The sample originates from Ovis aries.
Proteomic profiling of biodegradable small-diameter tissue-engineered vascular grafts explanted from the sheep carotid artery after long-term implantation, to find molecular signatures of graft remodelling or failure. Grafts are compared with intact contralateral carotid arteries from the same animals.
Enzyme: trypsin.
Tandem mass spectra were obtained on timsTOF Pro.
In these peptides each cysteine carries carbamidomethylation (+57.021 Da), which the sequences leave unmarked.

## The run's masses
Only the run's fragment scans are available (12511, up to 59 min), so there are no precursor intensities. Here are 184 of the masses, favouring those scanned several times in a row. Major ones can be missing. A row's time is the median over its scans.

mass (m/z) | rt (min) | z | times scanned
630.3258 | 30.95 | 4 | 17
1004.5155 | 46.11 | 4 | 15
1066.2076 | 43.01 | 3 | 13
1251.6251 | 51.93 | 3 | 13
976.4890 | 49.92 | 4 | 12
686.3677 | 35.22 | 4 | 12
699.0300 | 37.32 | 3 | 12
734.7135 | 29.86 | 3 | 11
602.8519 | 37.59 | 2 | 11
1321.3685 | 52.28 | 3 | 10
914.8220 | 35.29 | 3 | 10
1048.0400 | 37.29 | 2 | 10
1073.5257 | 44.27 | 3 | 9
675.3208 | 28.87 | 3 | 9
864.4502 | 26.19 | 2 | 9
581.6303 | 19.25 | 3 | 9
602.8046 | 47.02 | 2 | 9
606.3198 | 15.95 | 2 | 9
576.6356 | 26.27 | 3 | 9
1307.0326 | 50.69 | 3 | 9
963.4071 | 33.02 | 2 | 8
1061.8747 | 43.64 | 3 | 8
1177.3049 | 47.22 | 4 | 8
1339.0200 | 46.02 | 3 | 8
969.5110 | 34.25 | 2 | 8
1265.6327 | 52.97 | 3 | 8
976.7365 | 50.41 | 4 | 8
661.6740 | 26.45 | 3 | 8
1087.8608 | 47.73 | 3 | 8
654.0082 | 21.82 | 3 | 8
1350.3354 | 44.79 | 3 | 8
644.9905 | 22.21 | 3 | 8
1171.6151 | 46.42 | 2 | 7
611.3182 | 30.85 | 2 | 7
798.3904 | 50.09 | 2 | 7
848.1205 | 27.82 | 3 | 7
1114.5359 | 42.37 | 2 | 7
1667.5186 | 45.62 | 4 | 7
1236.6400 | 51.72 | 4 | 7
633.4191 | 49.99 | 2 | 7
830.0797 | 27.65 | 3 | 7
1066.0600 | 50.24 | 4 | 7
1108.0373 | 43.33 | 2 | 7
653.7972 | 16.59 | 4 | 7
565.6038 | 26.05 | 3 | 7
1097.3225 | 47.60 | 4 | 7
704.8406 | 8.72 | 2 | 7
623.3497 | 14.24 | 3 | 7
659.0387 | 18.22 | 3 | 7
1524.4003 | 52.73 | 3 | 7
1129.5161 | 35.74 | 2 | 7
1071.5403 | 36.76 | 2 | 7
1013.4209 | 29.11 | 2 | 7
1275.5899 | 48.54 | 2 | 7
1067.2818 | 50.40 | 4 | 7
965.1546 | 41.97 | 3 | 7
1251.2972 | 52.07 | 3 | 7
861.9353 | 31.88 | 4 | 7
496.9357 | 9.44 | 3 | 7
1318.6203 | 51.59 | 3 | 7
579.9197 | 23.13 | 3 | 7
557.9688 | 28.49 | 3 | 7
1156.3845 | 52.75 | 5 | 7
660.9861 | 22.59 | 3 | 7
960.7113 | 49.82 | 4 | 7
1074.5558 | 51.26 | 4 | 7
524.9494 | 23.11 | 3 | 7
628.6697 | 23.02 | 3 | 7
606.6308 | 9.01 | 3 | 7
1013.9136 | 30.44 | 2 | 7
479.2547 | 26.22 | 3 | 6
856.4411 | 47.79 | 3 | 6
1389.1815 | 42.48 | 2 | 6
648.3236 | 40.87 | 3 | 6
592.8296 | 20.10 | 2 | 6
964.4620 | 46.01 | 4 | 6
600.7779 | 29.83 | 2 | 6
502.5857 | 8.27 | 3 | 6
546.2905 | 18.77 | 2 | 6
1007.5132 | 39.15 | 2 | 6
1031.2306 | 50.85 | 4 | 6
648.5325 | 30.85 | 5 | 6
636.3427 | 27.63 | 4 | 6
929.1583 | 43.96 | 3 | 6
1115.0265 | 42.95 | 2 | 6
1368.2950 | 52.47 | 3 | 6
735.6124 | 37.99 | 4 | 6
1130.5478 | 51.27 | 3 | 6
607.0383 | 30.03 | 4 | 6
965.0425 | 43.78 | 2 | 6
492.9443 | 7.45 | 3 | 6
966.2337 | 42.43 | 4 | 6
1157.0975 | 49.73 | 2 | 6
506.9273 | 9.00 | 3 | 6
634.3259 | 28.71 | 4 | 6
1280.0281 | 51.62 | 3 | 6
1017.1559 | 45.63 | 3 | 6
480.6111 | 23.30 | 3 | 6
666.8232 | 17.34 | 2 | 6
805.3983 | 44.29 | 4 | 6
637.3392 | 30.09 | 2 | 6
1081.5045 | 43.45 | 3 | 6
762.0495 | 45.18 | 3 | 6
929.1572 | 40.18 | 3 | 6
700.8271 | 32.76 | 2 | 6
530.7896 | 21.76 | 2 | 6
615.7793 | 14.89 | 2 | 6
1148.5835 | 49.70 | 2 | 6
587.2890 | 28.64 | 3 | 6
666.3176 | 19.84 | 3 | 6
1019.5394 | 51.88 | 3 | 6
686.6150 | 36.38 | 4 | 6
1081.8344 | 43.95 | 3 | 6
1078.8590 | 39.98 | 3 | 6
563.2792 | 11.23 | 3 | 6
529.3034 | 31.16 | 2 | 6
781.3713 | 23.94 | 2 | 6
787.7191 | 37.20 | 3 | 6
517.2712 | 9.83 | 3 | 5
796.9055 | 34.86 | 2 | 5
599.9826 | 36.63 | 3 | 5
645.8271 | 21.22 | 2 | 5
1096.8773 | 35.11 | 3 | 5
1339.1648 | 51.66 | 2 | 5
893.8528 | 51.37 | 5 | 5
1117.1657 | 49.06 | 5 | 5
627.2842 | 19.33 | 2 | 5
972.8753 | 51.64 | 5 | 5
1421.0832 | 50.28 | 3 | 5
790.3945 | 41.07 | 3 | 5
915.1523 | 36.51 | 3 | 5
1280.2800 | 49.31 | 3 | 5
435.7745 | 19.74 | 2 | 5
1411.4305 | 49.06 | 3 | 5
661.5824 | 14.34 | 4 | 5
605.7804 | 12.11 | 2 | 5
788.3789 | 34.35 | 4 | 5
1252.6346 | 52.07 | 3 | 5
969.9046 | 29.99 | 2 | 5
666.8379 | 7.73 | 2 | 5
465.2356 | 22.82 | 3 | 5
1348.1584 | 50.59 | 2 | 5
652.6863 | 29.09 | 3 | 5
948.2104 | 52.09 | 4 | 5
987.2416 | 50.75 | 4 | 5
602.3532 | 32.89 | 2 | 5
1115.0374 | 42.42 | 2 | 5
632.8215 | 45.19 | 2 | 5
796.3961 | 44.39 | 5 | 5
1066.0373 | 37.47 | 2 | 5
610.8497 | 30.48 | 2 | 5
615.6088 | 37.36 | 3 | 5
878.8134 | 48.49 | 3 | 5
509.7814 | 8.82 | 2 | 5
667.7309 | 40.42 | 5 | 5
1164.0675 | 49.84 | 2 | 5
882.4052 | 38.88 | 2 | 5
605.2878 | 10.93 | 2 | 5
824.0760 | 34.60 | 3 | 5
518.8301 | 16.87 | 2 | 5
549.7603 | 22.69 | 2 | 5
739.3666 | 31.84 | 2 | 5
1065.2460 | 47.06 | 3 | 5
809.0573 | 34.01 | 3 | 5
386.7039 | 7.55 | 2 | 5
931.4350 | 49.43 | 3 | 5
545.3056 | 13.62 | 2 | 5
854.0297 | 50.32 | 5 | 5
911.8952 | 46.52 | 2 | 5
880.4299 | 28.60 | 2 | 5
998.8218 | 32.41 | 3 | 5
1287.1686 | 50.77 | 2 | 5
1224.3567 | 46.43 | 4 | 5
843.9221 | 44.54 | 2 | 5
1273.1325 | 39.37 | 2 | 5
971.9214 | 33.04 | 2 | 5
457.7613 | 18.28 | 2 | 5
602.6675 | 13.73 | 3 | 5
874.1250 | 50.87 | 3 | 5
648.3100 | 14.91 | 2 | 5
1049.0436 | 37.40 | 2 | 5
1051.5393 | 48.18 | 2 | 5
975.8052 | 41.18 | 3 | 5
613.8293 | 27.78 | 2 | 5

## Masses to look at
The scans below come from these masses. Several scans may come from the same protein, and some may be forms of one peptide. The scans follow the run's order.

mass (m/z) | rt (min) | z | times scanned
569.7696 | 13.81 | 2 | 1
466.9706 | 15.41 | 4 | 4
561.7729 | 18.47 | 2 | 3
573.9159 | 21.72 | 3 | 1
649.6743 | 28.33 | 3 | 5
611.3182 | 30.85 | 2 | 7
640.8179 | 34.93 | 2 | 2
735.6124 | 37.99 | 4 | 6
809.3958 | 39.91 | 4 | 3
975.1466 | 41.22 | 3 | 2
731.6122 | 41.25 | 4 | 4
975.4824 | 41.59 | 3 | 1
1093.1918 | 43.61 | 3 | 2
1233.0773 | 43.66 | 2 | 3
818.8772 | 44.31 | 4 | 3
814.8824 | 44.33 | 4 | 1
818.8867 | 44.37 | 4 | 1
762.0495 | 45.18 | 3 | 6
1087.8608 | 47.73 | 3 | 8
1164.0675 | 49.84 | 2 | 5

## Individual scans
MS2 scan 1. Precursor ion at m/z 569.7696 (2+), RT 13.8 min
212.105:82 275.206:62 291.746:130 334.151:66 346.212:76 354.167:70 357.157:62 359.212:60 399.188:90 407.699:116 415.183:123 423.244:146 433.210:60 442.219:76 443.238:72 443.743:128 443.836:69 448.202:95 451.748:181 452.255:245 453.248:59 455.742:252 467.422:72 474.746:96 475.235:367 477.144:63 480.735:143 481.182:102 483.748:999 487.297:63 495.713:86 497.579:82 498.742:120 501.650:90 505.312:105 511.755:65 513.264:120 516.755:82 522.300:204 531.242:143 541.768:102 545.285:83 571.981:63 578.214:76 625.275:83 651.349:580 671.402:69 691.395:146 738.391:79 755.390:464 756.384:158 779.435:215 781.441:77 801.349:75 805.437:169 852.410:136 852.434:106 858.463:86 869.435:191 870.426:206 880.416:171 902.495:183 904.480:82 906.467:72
Fragment matches: 275.206: y(2) +KK, 755.390: y(5) +WFM[Oxidation], 869.435: y(6) +N, 483.748: y(7)^2 +P, 505.312: y(4)-CH4SO, 691.395: y(5)-CH4SO, 805.437: y(6)-CH4SO, 852.410: y(6)-NH3, 902.495: y(7)-CH4SO, 451.748: y(7)-CH4SO^2, 475.235: y(7)-NH3^2
Sequence: GDPNWFM[Oxidation]KK [98%]
From: Transgelin (JEQ12_005955, A0A6P3EA80)

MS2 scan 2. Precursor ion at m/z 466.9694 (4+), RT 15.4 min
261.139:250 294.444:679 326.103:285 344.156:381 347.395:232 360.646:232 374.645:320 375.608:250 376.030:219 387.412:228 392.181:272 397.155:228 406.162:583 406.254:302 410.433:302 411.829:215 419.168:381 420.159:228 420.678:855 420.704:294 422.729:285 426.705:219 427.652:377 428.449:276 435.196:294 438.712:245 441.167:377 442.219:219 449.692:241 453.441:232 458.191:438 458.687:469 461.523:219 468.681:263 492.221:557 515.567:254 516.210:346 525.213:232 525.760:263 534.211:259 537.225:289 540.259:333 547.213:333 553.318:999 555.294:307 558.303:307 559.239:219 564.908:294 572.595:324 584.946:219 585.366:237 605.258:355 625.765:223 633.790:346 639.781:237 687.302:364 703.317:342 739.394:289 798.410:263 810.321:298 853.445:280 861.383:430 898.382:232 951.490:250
Fragment matches: 406.254: y(3) +MKK, 553.318: y(4) +F, 739.394: y(5) +W, 853.445: y(6) +N, 458.191: b(8)^2
Sequence: NDGHYRGDPNWFMKK [90%]
From: Transgelin (JEQ12_005955, A0A6P3EA80)

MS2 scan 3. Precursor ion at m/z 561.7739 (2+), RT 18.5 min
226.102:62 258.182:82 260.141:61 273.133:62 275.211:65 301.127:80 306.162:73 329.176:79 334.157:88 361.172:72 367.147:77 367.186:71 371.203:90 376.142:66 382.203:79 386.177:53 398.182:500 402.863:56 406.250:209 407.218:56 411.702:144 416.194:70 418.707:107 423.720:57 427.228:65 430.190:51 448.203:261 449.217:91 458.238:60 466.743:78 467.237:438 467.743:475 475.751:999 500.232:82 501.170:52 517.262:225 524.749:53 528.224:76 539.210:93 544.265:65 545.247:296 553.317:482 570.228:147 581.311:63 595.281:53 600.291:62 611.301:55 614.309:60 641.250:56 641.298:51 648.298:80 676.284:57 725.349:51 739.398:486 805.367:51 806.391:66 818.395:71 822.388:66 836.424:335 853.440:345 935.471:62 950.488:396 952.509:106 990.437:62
Against scan 1, the neutral mass is about 15.99 Da lighter. Shared peaks include scan 1's y(2). Moved by the same mass, divided by the ion's charge: that scan's y(5) to 739.398, y(6) to 853.440, y(7)^2 to 475.751.
Fragment matches: 275.211: y(2) +KK, 406.250: y(3) +M, 553.317: y(4) +F, 739.398: y(5) +W, 853.440: y(6) +N, 427.228: y(6)^2, 950.488: y(7) +P, 475.751: y(7)^2, 570.228: b(5), 258.182: y(2)-NH3, 836.424: y(6)-NH3, 418.707: y(6)-NH3^2, 467.237: y(7)-NH3^2, 524.749: y(8)-NH3^2, 260.141: int MK, 306.162: int WF-CO, 334.157: int WF, 398.182: int PNW, 467.743: y(7)-NH3^2+i
Sequence: GDPNWFMKK [99%]
From: Transgelin (JEQ12_005955, A0A6P3EA80)

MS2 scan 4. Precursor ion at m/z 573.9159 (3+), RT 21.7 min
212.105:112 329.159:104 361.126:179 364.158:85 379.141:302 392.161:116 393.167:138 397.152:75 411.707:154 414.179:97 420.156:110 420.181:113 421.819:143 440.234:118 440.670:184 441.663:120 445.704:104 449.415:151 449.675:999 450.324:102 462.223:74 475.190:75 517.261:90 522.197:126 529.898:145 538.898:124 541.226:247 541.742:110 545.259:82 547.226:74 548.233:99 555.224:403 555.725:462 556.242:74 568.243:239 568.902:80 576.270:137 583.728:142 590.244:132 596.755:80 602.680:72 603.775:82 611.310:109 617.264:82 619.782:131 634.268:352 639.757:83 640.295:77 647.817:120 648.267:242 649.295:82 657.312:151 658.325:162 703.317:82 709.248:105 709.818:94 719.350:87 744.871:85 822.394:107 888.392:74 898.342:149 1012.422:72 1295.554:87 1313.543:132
Fragment matches: 611.310: y(4), 822.394: y(6) +PN, 411.707: y(6)^2, 657.312: y(10)^2, 392.161: b(7)^2, 898.342: b(8) +D, 449.675: b(8)^2, 555.224: b(10)^2 +PN, 648.267: b(11)^2 +W, 440.670: b(8)-H2O^2, 639.757: b(11)-NH3^2, 568.243: parent-NH3^3, 329.159: int RGD, 555.725: b(10)^2+i
Sequence: N[Ammonia-loss]DGHYRGDPNWFMK [35%]
From: Transgelin (JEQ12_005955, A0A6P3EA80), if the peptide is right

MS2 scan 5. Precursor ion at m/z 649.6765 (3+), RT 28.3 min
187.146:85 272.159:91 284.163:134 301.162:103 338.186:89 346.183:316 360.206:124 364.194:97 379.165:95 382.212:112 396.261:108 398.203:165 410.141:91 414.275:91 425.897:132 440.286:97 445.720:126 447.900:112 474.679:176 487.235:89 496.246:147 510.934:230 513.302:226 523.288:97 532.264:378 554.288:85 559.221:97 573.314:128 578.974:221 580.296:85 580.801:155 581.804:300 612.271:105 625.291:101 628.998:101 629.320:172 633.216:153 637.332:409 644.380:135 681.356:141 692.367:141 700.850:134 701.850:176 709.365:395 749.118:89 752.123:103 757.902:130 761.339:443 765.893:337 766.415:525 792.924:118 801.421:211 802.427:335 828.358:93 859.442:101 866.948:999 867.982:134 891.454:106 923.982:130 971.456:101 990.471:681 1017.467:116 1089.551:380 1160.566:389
Fragment matches: 338.186: y(2) +YR, 532.264: y(4) +GH, 761.339: y(6) +ND, 990.471: y(8) +TK, 1089.551: y(9) +V, 1160.566: y(10) +A, 580.801: y(10)^2, 637.332: y(11)^2 +L, 709.365: y(13)^2 +GS, 765.893: y(14)^2 +L, 801.421: y(15)^2 +A, 866.948: y(16)^2 +M, 346.183: b(3) +TLM, 487.235: y(8)-NH3^2, 700.850: y(13)-NH3^2, 792.924: y(15)-NH3^2, 187.146: a(2), 272.159: int SLA
Sequence: TLMALGSLAVTKNDGHYR [99%]
From: Transgelin (JEQ12_005955, A0A6P3EA80)

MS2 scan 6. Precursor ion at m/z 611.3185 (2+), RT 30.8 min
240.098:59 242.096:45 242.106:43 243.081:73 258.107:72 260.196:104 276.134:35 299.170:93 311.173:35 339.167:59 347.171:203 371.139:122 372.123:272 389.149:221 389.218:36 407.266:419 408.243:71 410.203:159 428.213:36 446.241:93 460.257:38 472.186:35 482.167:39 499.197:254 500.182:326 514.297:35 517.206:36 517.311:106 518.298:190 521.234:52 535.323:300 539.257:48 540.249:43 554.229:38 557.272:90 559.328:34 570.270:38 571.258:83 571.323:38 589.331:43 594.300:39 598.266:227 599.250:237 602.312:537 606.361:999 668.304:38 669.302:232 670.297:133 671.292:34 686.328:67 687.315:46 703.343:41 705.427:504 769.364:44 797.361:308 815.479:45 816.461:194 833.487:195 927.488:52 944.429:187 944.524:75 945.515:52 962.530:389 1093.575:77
Fragment matches: 260.196: y(2) +LK, 407.266: y(3) +F, 535.323: y(4) +Q, 606.361: y(5) +A, 705.427: y(6) +V, 833.487: y(7) +Q, 962.530: y(8) +E, 1093.575: y(9) +M, 389.149: b(3) +QME, 517.206: b(4) +Q, 687.315: b(6) +VA, 517.311: y(4)-H2O, 518.298: y(4)-NH3, 589.331: y(5)-NH3, 816.461: y(7)-NH3, 944.524: y(8)-H2O, 242.096: b(2)-H2O, 243.081: b(2)-NH3, 371.139: b(3)-H2O, 372.123: b(3)-NH3, 499.197: b(4)-H2O, 500.182: b(4)-NH3, 598.266: b(5)-H2O, 599.250: b(5)-NH3, 669.302: b(6)-H2O, 797.361: b(7)-H2O, 944.429: b(8)-H2O, 602.312: parent-H2O^2, 240.098: int EQ-H2O, 258.107: int EQ, 276.134: int QF, 299.170: int QVA, 347.171: int AQF, 389.218: int QFL, 428.213: int EQVA, 446.241: int VAQF, 460.257: int AQFL
Sequence: QMEQVAQFLK [99%]
From: Transgelin (JEQ12_005955, A0A6P3EA80)

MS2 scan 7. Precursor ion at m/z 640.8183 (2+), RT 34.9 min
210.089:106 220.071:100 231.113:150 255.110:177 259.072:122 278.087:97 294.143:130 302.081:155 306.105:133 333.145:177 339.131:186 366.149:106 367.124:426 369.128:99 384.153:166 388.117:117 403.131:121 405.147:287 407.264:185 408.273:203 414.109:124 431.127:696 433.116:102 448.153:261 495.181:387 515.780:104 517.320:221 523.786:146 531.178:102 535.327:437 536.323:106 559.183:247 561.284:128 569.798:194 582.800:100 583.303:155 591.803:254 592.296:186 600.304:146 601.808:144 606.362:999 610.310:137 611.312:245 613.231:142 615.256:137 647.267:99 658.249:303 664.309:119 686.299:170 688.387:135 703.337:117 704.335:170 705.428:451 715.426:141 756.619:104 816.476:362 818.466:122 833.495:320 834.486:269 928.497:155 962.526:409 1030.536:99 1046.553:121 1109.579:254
Relative to scan 6, the neutral mass is about 59.00 Da heavier. Recurring here: that scan's y(3), y(4), y(5), y(6), y(7) and y(8). Shifted by that mass: that scan's b(3) to 448.153.
Fragment matches: 407.264: y(3) +FLK, 535.327: y(4) +Q, 606.362: y(5) +A, 705.428: y(6) +V, 833.495: y(7) +Q, 962.526: y(8) +E, 1109.579: y(9) +M[Oxidation], 448.153: b(3) +[Carbamyl]-QM[Oxidation]E, 816.476: y(7)-NH3, 255.110: b(2)-CH4SO, 302.081: b(2)-NH3, 384.153: b(3)-CH4SO, 431.127: b(3)-NH3, 559.183: b(4)-NH3, 658.249: b(5)-NH3, 405.147: int M[Oxidation]EQ
Sequence: [Carbamyl]-QM[Oxidation]EQVAQFLK [75%]
From: Transgelin (JEQ12_005955, A0A6P3EA80), if the peptide is right

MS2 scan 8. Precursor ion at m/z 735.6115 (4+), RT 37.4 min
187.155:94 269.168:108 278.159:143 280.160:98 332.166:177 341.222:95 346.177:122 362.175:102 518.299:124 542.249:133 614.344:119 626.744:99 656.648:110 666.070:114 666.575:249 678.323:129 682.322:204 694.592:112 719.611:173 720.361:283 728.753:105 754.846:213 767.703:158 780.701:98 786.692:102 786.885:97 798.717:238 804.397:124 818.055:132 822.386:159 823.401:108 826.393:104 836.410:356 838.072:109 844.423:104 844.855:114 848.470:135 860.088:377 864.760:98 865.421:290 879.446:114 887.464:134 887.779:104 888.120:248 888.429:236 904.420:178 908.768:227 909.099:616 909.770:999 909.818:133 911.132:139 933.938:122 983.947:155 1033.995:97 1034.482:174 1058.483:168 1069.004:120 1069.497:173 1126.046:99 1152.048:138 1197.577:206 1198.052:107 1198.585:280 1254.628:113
Fragment matches: 822.386: y(6), 983.947: y(16)^2, 1069.004: y(18)^2 +AV, 1197.577: y(21)^2 +GSL, 798.717: y(21)^3, 836.410: y(22)^3 +L, 860.088: y(23)^3 +A, 909.099: y(24)^3 +M[Oxidation], 362.175: b(3) +TLM[Oxidation], 719.611: parent-CH4SO^4, 332.166: int LM[Oxidation]A, 1069.497: y(18)^2+i
Sequence: TLM[Oxidation]ALGSLAVTKN[Deamidated]DGHYRGDPNWFMK [20%]; else TLM[Oxidation]ALGSLAVTKNDGHYRGDPN[Deamidated]WFMK [10%]
Too few site-determining ions to place the modification firmly.
From: Transgelin (JEQ12_005955, A0A6P3EA80), if the peptide is right

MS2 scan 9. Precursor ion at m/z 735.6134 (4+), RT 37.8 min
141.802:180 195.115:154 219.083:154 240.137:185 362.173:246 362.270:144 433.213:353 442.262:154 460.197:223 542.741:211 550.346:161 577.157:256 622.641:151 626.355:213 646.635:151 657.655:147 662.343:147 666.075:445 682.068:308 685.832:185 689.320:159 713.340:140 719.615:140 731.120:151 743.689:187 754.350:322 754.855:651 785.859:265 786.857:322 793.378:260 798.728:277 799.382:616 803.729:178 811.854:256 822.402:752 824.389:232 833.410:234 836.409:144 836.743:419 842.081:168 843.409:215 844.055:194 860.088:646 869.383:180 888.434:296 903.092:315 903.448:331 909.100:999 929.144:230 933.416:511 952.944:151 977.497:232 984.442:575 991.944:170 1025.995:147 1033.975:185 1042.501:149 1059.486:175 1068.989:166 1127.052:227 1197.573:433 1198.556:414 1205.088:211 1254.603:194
Fragment matches: 822.402: y(6), 754.350: y(12)^2, 811.854: y(13)^2 +D, 869.383: y(14)^2 +N[Deamidated], 933.416: y(15)^2 +K, 689.320: y(17)^3 +VT, 1068.989: y(18)^2 +A, 1197.573: y(21)^2 +GSL, 798.728: y(21)^3, 836.409: y(22)^3 +L, 860.088: y(23)^3 +A, 909.100: y(24)^3 +M[Oxidation], 362.173: b(3) +TLM[Oxidation], 433.213: b(4) +A, 626.355: b(7)-CH4SO, 719.615: parent-CH4SO^4, 731.120: parent-H2O^4, 836.743: y(22)^3+i
Sequence: TLM[Oxidation]ALGSLAVTKN[Deamidated]DGHYRGDPNWFMK [85%]
From: Transgelin (JEQ12_005955, A0A6P3EA80)

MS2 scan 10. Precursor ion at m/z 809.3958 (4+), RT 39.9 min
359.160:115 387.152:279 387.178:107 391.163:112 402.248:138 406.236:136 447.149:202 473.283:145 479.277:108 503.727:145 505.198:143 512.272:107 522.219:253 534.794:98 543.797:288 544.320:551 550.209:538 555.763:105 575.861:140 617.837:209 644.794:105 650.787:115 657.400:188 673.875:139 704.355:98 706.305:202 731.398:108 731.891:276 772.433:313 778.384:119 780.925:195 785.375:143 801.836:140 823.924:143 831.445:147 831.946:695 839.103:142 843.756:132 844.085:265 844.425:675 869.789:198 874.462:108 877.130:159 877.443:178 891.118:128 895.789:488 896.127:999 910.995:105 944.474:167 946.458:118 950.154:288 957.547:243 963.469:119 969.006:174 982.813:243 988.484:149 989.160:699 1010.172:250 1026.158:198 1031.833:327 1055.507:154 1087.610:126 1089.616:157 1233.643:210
Fragment matches: 402.248: y(3) +VQR, 473.283: y(4) +A, 544.320: y(5) +A, 657.400: y(6) +L, 772.433: y(7) +D, 957.547: y(9) +GK, 479.277: y(9)^2, 543.797: y(10)^2 +E, 1233.643: y(11) +F, 673.875: y(12)^2 +L, 731.398: y(13)^2 +D, 780.925: y(14)^2 +V, 831.445: y(15)^2 +T, 969.006: y(17)^2 +FQ, 843.756: y(22)^3, 895.789: y(24)^3 +GV, 950.154: y(25)^3 +Y, 988.484: y(26)^3 +D, 387.152: b(4), 550.209: b(5) +Y, 706.305: b(7) +GV, 534.794: y(10)-H2O^2, 522.219: a(5), 844.085: y(22)^3+i, 844.425: y(22)^3+2i, 896.127: y(24)^3+i
Sequence: AAEDYGVTKTDM[Oxidation]FQTVDLFEGKDLAAVQR [99%]
From: Transgelin (JEQ12_005955, A0A6P3EA80)

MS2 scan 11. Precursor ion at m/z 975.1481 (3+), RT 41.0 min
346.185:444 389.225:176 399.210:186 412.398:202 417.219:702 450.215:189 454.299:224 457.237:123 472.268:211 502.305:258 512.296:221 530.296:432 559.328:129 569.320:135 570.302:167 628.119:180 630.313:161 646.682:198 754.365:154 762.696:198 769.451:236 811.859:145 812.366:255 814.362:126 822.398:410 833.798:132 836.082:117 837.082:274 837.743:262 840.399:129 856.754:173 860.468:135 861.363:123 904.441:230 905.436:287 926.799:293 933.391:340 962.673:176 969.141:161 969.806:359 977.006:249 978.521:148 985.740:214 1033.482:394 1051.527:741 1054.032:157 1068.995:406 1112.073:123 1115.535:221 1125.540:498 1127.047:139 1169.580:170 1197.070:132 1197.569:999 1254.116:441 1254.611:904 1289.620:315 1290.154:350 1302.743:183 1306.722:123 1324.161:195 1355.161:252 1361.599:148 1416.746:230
Compared with scan 9, this peptide measures about 16.00 Da lighter. Recurring here: that scan's y(6), y(13)^2, y(18)^2 and y(21)^2. Moved by the same mass: that scan's b(4) to 417.219.
Fragment matches: 822.398: y(6), 811.859: y(13)^2, 1033.482: y(17)^2, 1068.995: y(18)^2 +A, 1125.540: y(19)^2 +L, 1197.569: y(21)^2 +GS, 1254.116: y(22)^2 +L, 1289.620: y(23)^2 +A, 1355.161: y(24)^2 +M, 346.185: b(3) +TLM, 417.219: b(4) +A, 530.296: b(5) +L, 1416.746: b(14), 1051.527: b(20)^2, 399.210: b(4)-H2O, 512.296: b(5)-H2O, 569.320: b(6)-H2O, 389.225: a(4), 502.305: a(5), 969.141: parent-H2O^3, 812.366: y(13)^2+i, 1254.611: y(22)^2+i
Sequence: TLMALGSLAVTKN[Deamidated]DGHYRGDPNWFMK [85%]
From: Transgelin (JEQ12_005955, A0A6P3EA80)

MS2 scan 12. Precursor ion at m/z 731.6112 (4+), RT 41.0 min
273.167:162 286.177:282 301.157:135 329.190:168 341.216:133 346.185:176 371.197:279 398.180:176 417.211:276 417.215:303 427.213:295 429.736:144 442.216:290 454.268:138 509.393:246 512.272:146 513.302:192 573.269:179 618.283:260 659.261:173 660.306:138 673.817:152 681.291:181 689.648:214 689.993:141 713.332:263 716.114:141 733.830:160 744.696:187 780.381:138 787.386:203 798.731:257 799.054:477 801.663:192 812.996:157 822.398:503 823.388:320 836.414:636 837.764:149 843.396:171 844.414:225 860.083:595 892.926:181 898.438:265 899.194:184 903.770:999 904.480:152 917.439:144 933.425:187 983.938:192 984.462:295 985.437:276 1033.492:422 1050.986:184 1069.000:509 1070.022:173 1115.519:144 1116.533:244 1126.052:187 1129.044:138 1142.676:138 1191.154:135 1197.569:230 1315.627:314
Same neutral mass as scan 11, at another charge and at about the same time. Shared peaks include scan 11's b(3), b(4), y(6), y(17)^2, y(18)^2 and y(21)^2.
Fragment matches: 822.398: y(6), 933.425: y(15)^2, 983.938: y(16)^2 +T, 1033.492: y(17)^2 +V, 1069.000: y(18)^2 +A, 1197.569: y(21)^2 +GSL, 836.414: y(22)^3 +L, 860.083: y(23)^3 +A, 903.770: y(24)^3 +M, 346.185: b(3) +TLM, 417.215: b(4) +A, 1116.533: y(19)-H2O^2, 398.180: int PNW
Sequence: TLMALGSLAVTKN[Deamidated]DGHYRGDPNWFMK [70%]
From: Transgelin (JEQ12_005955, A0A6P3EA80), if the peptide is right

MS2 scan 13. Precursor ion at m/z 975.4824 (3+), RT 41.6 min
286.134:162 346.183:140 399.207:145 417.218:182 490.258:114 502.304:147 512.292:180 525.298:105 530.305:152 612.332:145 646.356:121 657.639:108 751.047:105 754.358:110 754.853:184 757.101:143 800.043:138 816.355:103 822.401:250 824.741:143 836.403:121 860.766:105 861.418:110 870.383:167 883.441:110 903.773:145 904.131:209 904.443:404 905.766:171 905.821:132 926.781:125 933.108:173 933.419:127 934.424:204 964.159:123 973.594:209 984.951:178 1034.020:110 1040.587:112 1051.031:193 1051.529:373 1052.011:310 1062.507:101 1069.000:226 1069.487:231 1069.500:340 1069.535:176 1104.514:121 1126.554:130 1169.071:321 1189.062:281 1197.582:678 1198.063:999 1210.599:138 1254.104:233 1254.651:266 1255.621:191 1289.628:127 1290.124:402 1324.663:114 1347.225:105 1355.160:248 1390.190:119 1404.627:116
Fragment matches: 822.401: y(6), 754.358: y(12)^2, 933.419: y(15)^2 +KN[Deamidated]D, 1069.000: y(18)^2 +AVT, 1169.071: y(20)^2 +SL, 1197.582: y(21)^2 +G, 1254.104: y(22)^2 +L, 1289.628: y(23)^2 +A, 1355.160: y(24)^2 +M, 903.773: y(24)^3, 346.183: b(3) +TLM, 417.218: b(4) +A, 530.305: b(5) +L, 1051.529: b(20)^2, 1189.062: y(21)-NH3^2, 399.207: b(4)-H2O, 512.292: b(5)-H2O, 1040.587: b(11)-H2O, 754.853: y(12)^2+i, 1069.500: y(18)^2+i, 1290.124: y(23)^2+i
Sequence: TLMALGSLAVTKN[Deamidated]DGHYRGDPNWFMK at M+1 [90%]
From: Transgelin (JEQ12_005955, A0A6P3EA80)

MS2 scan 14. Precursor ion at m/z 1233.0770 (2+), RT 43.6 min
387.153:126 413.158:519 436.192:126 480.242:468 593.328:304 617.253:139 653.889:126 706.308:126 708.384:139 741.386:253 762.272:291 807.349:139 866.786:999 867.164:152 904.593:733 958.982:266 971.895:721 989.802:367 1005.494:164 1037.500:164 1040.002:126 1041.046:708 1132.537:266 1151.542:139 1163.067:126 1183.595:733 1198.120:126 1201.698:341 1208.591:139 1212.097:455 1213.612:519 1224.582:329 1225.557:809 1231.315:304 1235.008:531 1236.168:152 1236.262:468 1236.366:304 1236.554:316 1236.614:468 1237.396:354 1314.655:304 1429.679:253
Fragment matches: 480.242: y(4), 593.328: y(5) +L, 1183.595: y(10), 1314.655: y(11) +M, 1429.679: y(12) +D, 1040.002: y(18)^2, 387.153: b(4), 706.308: b(7) +YGV, 807.349: b(8) +T, 1151.542: b(11) +KTD, 1224.582: parent-NH3^2
Sequence: AAEDYGVTKTDMFQTVDLFEGK [90%]
From: Transgelin (JEQ12_005955, A0A6P3EA80)

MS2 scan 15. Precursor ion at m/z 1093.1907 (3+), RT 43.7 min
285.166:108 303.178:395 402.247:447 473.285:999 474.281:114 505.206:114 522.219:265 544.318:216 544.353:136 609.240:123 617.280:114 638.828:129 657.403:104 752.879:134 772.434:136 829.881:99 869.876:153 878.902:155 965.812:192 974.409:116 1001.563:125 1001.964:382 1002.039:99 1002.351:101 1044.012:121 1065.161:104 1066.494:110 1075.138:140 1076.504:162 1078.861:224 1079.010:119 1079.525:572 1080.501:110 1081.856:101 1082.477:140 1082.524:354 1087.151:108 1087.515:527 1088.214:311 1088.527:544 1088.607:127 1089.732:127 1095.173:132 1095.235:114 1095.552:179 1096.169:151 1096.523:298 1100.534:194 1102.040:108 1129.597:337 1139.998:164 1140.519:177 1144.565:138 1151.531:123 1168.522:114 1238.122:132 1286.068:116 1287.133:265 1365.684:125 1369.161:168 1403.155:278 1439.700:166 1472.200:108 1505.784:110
Fragment matches: 303.178: y(2) +QR, 402.247: y(3) +V, 473.285: y(4) +A, 544.318: y(5) +A, 657.403: y(6) +L, 772.434: y(7) +D, 1129.597: y(10) +EGK[Carbamyl], 638.828: y(11)^2 +F, 752.879: y(13)^2 +DL, 1151.531: b(11), 1403.155: b(25)^2, 285.166: y(2)-H2O, 878.902: b(16)-NH3^2, 1066.494: b(19)-NH3^2, 1087.515: parent-NH3^3
Sequence: AAEDYGVTKTDM[Oxidation]FQTVDLFEGK[Carbamyl]DLAAVQR [30%]
From: Transgelin (JEQ12_005955, A0A6P3EA80), if the peptide is right

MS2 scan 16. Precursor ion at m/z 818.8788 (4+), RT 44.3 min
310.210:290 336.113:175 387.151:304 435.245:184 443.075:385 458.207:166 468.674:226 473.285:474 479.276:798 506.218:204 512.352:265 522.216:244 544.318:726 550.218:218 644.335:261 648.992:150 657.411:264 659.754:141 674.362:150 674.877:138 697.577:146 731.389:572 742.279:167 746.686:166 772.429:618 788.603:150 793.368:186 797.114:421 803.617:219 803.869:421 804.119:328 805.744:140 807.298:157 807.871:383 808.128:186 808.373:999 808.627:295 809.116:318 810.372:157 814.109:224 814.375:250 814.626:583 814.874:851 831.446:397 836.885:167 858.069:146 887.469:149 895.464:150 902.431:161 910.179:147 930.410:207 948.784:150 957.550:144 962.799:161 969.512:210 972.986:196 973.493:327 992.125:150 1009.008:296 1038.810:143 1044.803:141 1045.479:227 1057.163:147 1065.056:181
Fragment matches: 473.285: y(4), 544.318: y(5) +A, 657.411: y(6) +L, 772.429: y(7) +D, 957.550: y(9) +GK, 479.276: y(9)^2, 731.389: y(13)^2, 831.446: y(15)^2 +TV, 895.464: y(16)^2 +Q, 962.799: y(25)^3, 387.151: b(4), 550.218: b(5) +Y, 742.279: b(13)^2, 659.754: b(12)-H2O^2, 522.216: a(5), 814.375: parent-H2O^4, 814.626: parent-NH3^4, 814.874: parent-NH3^4+i
Sequence: AAEDYGVTKTDM[Oxidation]FQTVDLFEGKDLAAVQR with a calcium ion in place of two protons (+37.947 Da) (unlocalised) [40%]
From: Transgelin (JEQ12_005955, A0A6P3EA80), if the peptide is right

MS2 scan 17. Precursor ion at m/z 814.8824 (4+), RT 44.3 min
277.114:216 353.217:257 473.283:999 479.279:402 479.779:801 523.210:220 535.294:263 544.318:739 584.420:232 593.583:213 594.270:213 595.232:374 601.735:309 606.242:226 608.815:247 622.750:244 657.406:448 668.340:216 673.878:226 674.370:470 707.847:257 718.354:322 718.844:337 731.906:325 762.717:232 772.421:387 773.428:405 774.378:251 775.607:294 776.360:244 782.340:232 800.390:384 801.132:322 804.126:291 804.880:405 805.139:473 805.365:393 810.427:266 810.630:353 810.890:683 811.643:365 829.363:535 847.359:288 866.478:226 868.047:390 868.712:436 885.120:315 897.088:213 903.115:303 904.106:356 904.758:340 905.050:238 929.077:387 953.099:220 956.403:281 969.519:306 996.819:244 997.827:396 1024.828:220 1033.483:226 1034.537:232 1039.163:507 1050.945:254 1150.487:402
Fragment matches: 473.283: y(4), 544.318: y(5) +A, 657.406: y(6) +L, 772.421: y(7) +D, 479.279: y(9)^2 +GK, 673.878: y(12)^2 +LFE, 1034.537: y(18)^2, 595.232: b(11)^2, 1150.487: b(20)^2, 535.294: y(10)-NH3^2, 608.815: y(11)-NH3^2, 810.630: parent-NH3^4
Sequence: AAEDYGVTKTDMFQTVDLFEGKDLAAVQR with a calcium ion in place of two protons (+37.947 Da); the site is not settled [40%]
From: Transgelin (JEQ12_005955, A0A6P3EA80), if the peptide is right

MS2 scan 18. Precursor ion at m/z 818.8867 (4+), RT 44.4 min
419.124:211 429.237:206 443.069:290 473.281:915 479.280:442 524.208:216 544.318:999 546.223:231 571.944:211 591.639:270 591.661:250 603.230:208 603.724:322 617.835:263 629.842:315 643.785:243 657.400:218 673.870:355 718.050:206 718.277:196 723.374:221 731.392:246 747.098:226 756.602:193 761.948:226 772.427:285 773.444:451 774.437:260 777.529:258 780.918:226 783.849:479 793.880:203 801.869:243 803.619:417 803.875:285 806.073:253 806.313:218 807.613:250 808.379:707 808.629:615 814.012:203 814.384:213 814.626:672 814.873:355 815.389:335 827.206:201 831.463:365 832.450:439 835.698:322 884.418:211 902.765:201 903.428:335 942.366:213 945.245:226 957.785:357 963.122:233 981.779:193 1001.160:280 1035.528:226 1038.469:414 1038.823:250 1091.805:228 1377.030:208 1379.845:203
Fragment matches: 473.281: y(4), 544.318: y(5) +A, 657.400: y(6) +L, 772.427: y(7) +D, 479.280: y(9)^2 +GK, 673.870: y(12)^2 +LFE, 731.392: y(13)^2 +D, 780.918: y(14)^2 +V, 806.313: b(14)^2, 814.384: parent-H2O^4, 814.626: parent-NH3^4, 814.873: parent-NH3^4+i
Sequence: AAEDYGVTKTDM[Oxidation]FQTVDLFEGKDLAAVQR, carrying a calcium ion in place of two protons (+37.947 Da) at an undetermined site [40%]
From: Transgelin (JEQ12_005955, A0A6P3EA80), if the peptide is right

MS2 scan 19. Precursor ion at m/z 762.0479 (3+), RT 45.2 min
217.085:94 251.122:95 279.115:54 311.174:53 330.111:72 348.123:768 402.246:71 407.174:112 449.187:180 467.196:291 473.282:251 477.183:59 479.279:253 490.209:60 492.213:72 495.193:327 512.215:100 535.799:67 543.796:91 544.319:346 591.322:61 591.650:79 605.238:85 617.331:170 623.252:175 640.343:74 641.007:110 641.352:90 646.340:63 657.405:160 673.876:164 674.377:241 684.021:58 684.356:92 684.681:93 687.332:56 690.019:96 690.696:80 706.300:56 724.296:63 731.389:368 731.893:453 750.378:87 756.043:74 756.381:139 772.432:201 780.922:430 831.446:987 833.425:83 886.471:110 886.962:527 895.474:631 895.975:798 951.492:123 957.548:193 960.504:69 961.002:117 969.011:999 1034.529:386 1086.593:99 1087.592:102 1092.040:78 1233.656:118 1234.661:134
Compared with scan 10, the neutral mass is about 950.43 Da lighter. Recurring here: scan 10's y(9)^2, y(10)^2, y(11), y(12)^2, y(13)^2, y(14)^2, y(15)^2 and y(17)^2.
Fragment matches: 402.246: y(3) +VQR, 473.282: y(4) +A, 544.319: y(5) +A, 657.405: y(6) +L, 772.432: y(7) +D, 957.548: y(9) +GK, 479.279: y(9)^2, 1086.593: y(10) +E, 543.796: y(10)^2, 1233.656: y(11) +F, 617.331: y(11)^2, 673.876: y(12)^2 +L, 731.389: y(13)^2 +D, 780.922: y(14)^2 +V, 831.446: y(15)^2 +T, 895.474: y(16)^2 +Q, 969.011: y(17)^2 +F, 646.340: y(17)^3, 1034.529: y(18)^2 +M, 690.019: y(18)^3, 1092.040: y(19)^2 +D, 217.085: b(2) +TD, 348.123: b(3) +M, 495.193: b(4) +F, 623.252: b(5) +Q, 724.296: b(6) +T, 886.471: y(16)-H2O^2, 886.962: y(16)-NH3^2, 960.504: y(17)-NH3^2, 330.111: b(3)-H2O, 477.183: b(4)-H2O, 605.238: b(5)-H2O, 467.196: a(4), 756.043: parent-H2O^3, 756.381: parent-NH3^3, 251.122: int MF-CO, 279.115: int MF, 407.174: int MFQ, 674.377: y(12)^2+i, 731.893: y(13)^2+i, 895.975: y(16)^2+i, 961.002: y(17)-NH3^2+i, 1087.592: y(10)+i, 1234.661: y(11)+i
Sequence: TDMFQTVDLFEGKDLAAVQR [99%]
From: Transgelin (JEQ12_005955, A0A6P3EA80)

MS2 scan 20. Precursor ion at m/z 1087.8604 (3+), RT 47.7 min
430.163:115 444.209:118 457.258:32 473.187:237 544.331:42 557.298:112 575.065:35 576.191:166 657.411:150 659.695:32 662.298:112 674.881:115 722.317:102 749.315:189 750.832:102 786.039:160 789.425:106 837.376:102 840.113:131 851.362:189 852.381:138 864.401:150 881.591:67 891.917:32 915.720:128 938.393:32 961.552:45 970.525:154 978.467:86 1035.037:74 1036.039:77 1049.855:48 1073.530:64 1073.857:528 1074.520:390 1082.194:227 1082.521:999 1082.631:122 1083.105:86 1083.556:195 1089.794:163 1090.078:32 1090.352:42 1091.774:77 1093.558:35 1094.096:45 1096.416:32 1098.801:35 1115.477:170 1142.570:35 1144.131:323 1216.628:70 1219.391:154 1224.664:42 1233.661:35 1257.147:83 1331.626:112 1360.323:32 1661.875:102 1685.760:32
Fragment matches: 544.331: y(5), 657.411: y(6) +L, 1233.661: y(11), 1661.875: y(15), 1142.570: y(20)^2, 1257.147: y(22)^2 +TK, 1049.855: y(28)^3, 430.163: b(4), 749.315: b(7) +YGV, 978.467: b(9) +TK, 851.362: b(15)^2, 1216.628: y(11)-NH3, 1083.556: y(19)-NH3^2, 891.917: b(16)-H2O^2, 1082.194: parent-NH3^3
Sequence: [Carbamyl]-AAEDYGVTKTDMFQTVDLFEGKDLAAVQR [35%]
From: Transgelin (JEQ12_005955, A0A6P3EA80), if the peptide is right

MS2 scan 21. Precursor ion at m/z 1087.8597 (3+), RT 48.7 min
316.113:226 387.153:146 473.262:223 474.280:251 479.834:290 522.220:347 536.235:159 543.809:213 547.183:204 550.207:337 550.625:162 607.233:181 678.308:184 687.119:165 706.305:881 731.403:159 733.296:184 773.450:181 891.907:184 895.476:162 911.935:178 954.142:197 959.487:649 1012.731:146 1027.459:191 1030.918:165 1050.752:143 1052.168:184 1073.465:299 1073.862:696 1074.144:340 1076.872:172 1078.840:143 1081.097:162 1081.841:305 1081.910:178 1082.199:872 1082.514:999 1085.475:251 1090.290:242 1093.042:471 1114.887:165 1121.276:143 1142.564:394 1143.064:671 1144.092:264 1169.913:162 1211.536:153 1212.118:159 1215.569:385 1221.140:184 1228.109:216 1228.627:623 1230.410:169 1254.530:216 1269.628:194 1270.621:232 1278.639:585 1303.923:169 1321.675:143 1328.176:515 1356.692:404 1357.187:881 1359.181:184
Fragment matches: 543.809: y(10)^2, 731.403: y(13)^2 +DLF, 895.476: y(16)^2 +QTV, 1142.564: y(20)^2, 1228.109: y(21)^2 +K[Carbamyl], 1278.639: y(22)^2 +T, 1328.176: y(23)^2 +V, 1356.692: y(24)^2 +G, 387.153: b(4), 550.207: b(5) +Y, 607.233: b(6) +G, 706.305: b(7) +V, 1269.628: y(22)-H2O^2, 891.907: b(16)-H2O^2, 522.220: a(5), 678.308: a(7), 1081.841: parent-H2O^3, 1082.199: parent-NH3^3, 316.113: int AED, 1143.064: y(20)^2+i, 1357.187: y(24)^2+i
Sequence: AAEDYGVTK[Carbamyl]TDMFQTVDLFEGKDLAAVQR [40%]
From: Transgelin (JEQ12_005955, A0A6P3EA80), if the peptide is right

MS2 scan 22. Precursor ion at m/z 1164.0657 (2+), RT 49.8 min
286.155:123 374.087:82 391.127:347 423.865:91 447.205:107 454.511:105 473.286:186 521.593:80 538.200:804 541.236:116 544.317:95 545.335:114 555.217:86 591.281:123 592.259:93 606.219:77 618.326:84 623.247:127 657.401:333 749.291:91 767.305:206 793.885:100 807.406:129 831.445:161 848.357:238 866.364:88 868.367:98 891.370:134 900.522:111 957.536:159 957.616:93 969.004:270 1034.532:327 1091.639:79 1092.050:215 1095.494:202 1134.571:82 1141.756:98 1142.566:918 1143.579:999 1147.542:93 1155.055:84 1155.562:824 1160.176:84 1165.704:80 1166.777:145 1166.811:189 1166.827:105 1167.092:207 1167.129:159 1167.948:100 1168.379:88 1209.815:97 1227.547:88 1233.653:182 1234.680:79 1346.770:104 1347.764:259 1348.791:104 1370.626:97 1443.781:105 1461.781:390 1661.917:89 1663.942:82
Relative to scan 19, the neutral mass is about 42.99 Da heavier. Shared peaks include scan 19's y(5), y(6), y(9), y(11), y(15)^2, y(17)^2, y(18)^2 and y(19)^2. Shifted by that mass: that scan's b(3) to 391.127, b(4) to 538.200, b(6) to 767.305.
Fragment matches: 473.286: y(4), 544.317: y(5) +A, 657.401: y(6) +L, 900.522: y(8) +KD, 957.536: y(9) +G, 1233.653: y(11) +FE, 1461.781: y(13) +DL, 1661.917: y(15) +TV, 831.445: y(15)^2, 969.004: y(17)^2 +FQ, 1034.532: y(18)^2 +M, 1092.050: y(19)^2 +D, 391.127: b(3) +[Carbamyl]-TDM, 538.200: b(4) +F, 767.305: b(6) +QT, 866.364: b(7) +V, 286.155: y(2)-NH3, 1443.781: y(13)-H2O, 749.291: b(6)-H2O, 848.357: b(7)-H2O, 1155.055: parent-H2O^2, 1155.562: parent-NH3^2
Sequence: [Carbamyl]-TDMFQTVDLFEGKDLAAVQR [90%]
From: Transgelin (JEQ12_005955, A0A6P3EA80)

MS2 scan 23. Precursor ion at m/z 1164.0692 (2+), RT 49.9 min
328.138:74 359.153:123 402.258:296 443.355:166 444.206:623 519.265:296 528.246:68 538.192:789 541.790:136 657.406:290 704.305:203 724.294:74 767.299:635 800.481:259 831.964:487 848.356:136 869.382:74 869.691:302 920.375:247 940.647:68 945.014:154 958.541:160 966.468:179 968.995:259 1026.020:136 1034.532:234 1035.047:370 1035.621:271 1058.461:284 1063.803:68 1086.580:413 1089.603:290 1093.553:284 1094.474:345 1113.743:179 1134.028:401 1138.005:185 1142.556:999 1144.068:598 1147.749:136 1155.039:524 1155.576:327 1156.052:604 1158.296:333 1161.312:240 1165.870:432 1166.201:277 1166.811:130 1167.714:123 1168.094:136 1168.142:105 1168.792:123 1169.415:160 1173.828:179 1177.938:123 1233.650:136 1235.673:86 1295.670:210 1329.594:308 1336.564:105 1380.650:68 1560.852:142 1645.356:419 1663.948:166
Fragment matches: 657.406: y(6), 1086.580: y(10), 1233.650: y(11) +F, 1560.852: y(14) +VDL, 968.995: y(17)^2 +FQT, 1034.532: y(18)^2 +M, 538.192: b(4), 767.299: b(6) +QT, 1094.474: b(9) +VDL, 1026.020: y(18)-NH3^2, 848.356: b(7)-H2O, 1155.039: parent-H2O^2, 444.206: int QTVD
Sequence: [Carbamyl]-TDMFQTVDLFEGKDLAAVQR [40%]
From: Transgelin (JEQ12_005955, A0A6P3EA80), if the peptide is right

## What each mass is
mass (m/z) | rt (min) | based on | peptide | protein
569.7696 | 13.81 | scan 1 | GDPNWFM[Oxidation]KK | Transgelin (A0A6P3EA80)
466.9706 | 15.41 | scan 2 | NDGHYRGDPNWFMKK | Transgelin (A0A6P3EA80)
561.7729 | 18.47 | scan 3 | GDPNWFMKK | Transgelin (A0A6P3EA80)
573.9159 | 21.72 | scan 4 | N[Ammonia-loss]DGHYRGDPNWFMK (only a guess) | Transgelin (A0A6P3EA80), if the peptide is right
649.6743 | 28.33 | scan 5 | TLMALGSLAVTKNDGHYR | Transgelin (A0A6P3EA80)
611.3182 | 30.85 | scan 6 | QMEQVAQFLK | Transgelin (A0A6P3EA80)
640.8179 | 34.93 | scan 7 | [Carbamyl]-QM[Oxidation]EQVAQFLK (uncertain) | Transgelin (A0A6P3EA80), if the peptide is right
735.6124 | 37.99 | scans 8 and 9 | TLM[Oxidation]ALGSLAVTKN[Deamidated]DGHYRGDPNWFMK | Transgelin (A0A6P3EA80)
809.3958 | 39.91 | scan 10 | AAEDYGVTKTDM[Oxidation]FQTVDLFEGKDLAAVQR | Transgelin (A0A6P3EA80)
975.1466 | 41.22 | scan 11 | TLMALGSLAVTKN[Deamidated]DGHYRGDPNWFMK | Transgelin (A0A6P3EA80)
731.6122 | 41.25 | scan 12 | TLMALGSLAVTKN[Deamidated]DGHYRGDPNWFMK (uncertain) | Transgelin (A0A6P3EA80), if the peptide is right
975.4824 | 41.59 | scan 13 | TLMALGSLAVTKN[Deamidated]DGHYRGDPNWFMK at M+1 | Transgelin (A0A6P3EA80)
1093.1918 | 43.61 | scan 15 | AAEDYGVTKTDM[Oxidation]FQTVDLFEGK[Carbamyl]DLAAVQR (only a guess) | Transgelin (A0A6P3EA80), if the peptide is right
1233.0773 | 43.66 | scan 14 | AAEDYGVTKTDMFQTVDLFEGK | Transgelin (A0A6P3EA80)
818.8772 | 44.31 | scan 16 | AAEDYGVTKTDM[Oxidation]FQTVDLFEGKDLAAVQR with a calcium ion in place of two protons (+37.947 Da) (unlocalised) (only a guess) | Transgelin (A0A6P3EA80), if the peptide is right
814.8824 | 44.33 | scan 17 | AAEDYGVTKTDMFQTVDLFEGKDLAAVQR + a calcium ion in place of two protons (+37.947 Da) (site open) (only a guess) | Transgelin (A0A6P3EA80), if the peptide is right
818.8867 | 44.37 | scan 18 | AAEDYGVTKTDM[Oxidation]FQTVDLFEGKDLAAVQR and a calcium ion in place of two protons (+37.947 Da), position not fixed by the fragments (only a guess) | Transgelin (A0A6P3EA80), if the peptide is right
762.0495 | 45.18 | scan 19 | TDMFQTVDLFEGKDLAAVQR | Transgelin (A0A6P3EA80)
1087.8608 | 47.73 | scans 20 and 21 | AAEDYGVTK[Carbamyl]TDMFQTVDLFEGKDLAAVQR (only a guess) | Transgelin (A0A6P3EA80), if the peptide is right
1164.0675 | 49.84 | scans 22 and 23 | [Carbamyl]-TDMFQTVDLFEGKDLAAVQR | Transgelin (A0A6P3EA80)

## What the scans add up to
- Scans 1, 2, 3, 5, 6, 9, 10, 11, 13, 14, 19 and 22: 8 peptides of Transgelin (JEQ12_005955, A0A6P3EA80). These scans cover residues 90-155 of its 201 residues. Scans 4, 7, 8, 12, 15, 16, 17, 18, 20, 21 and 23 may belong here too.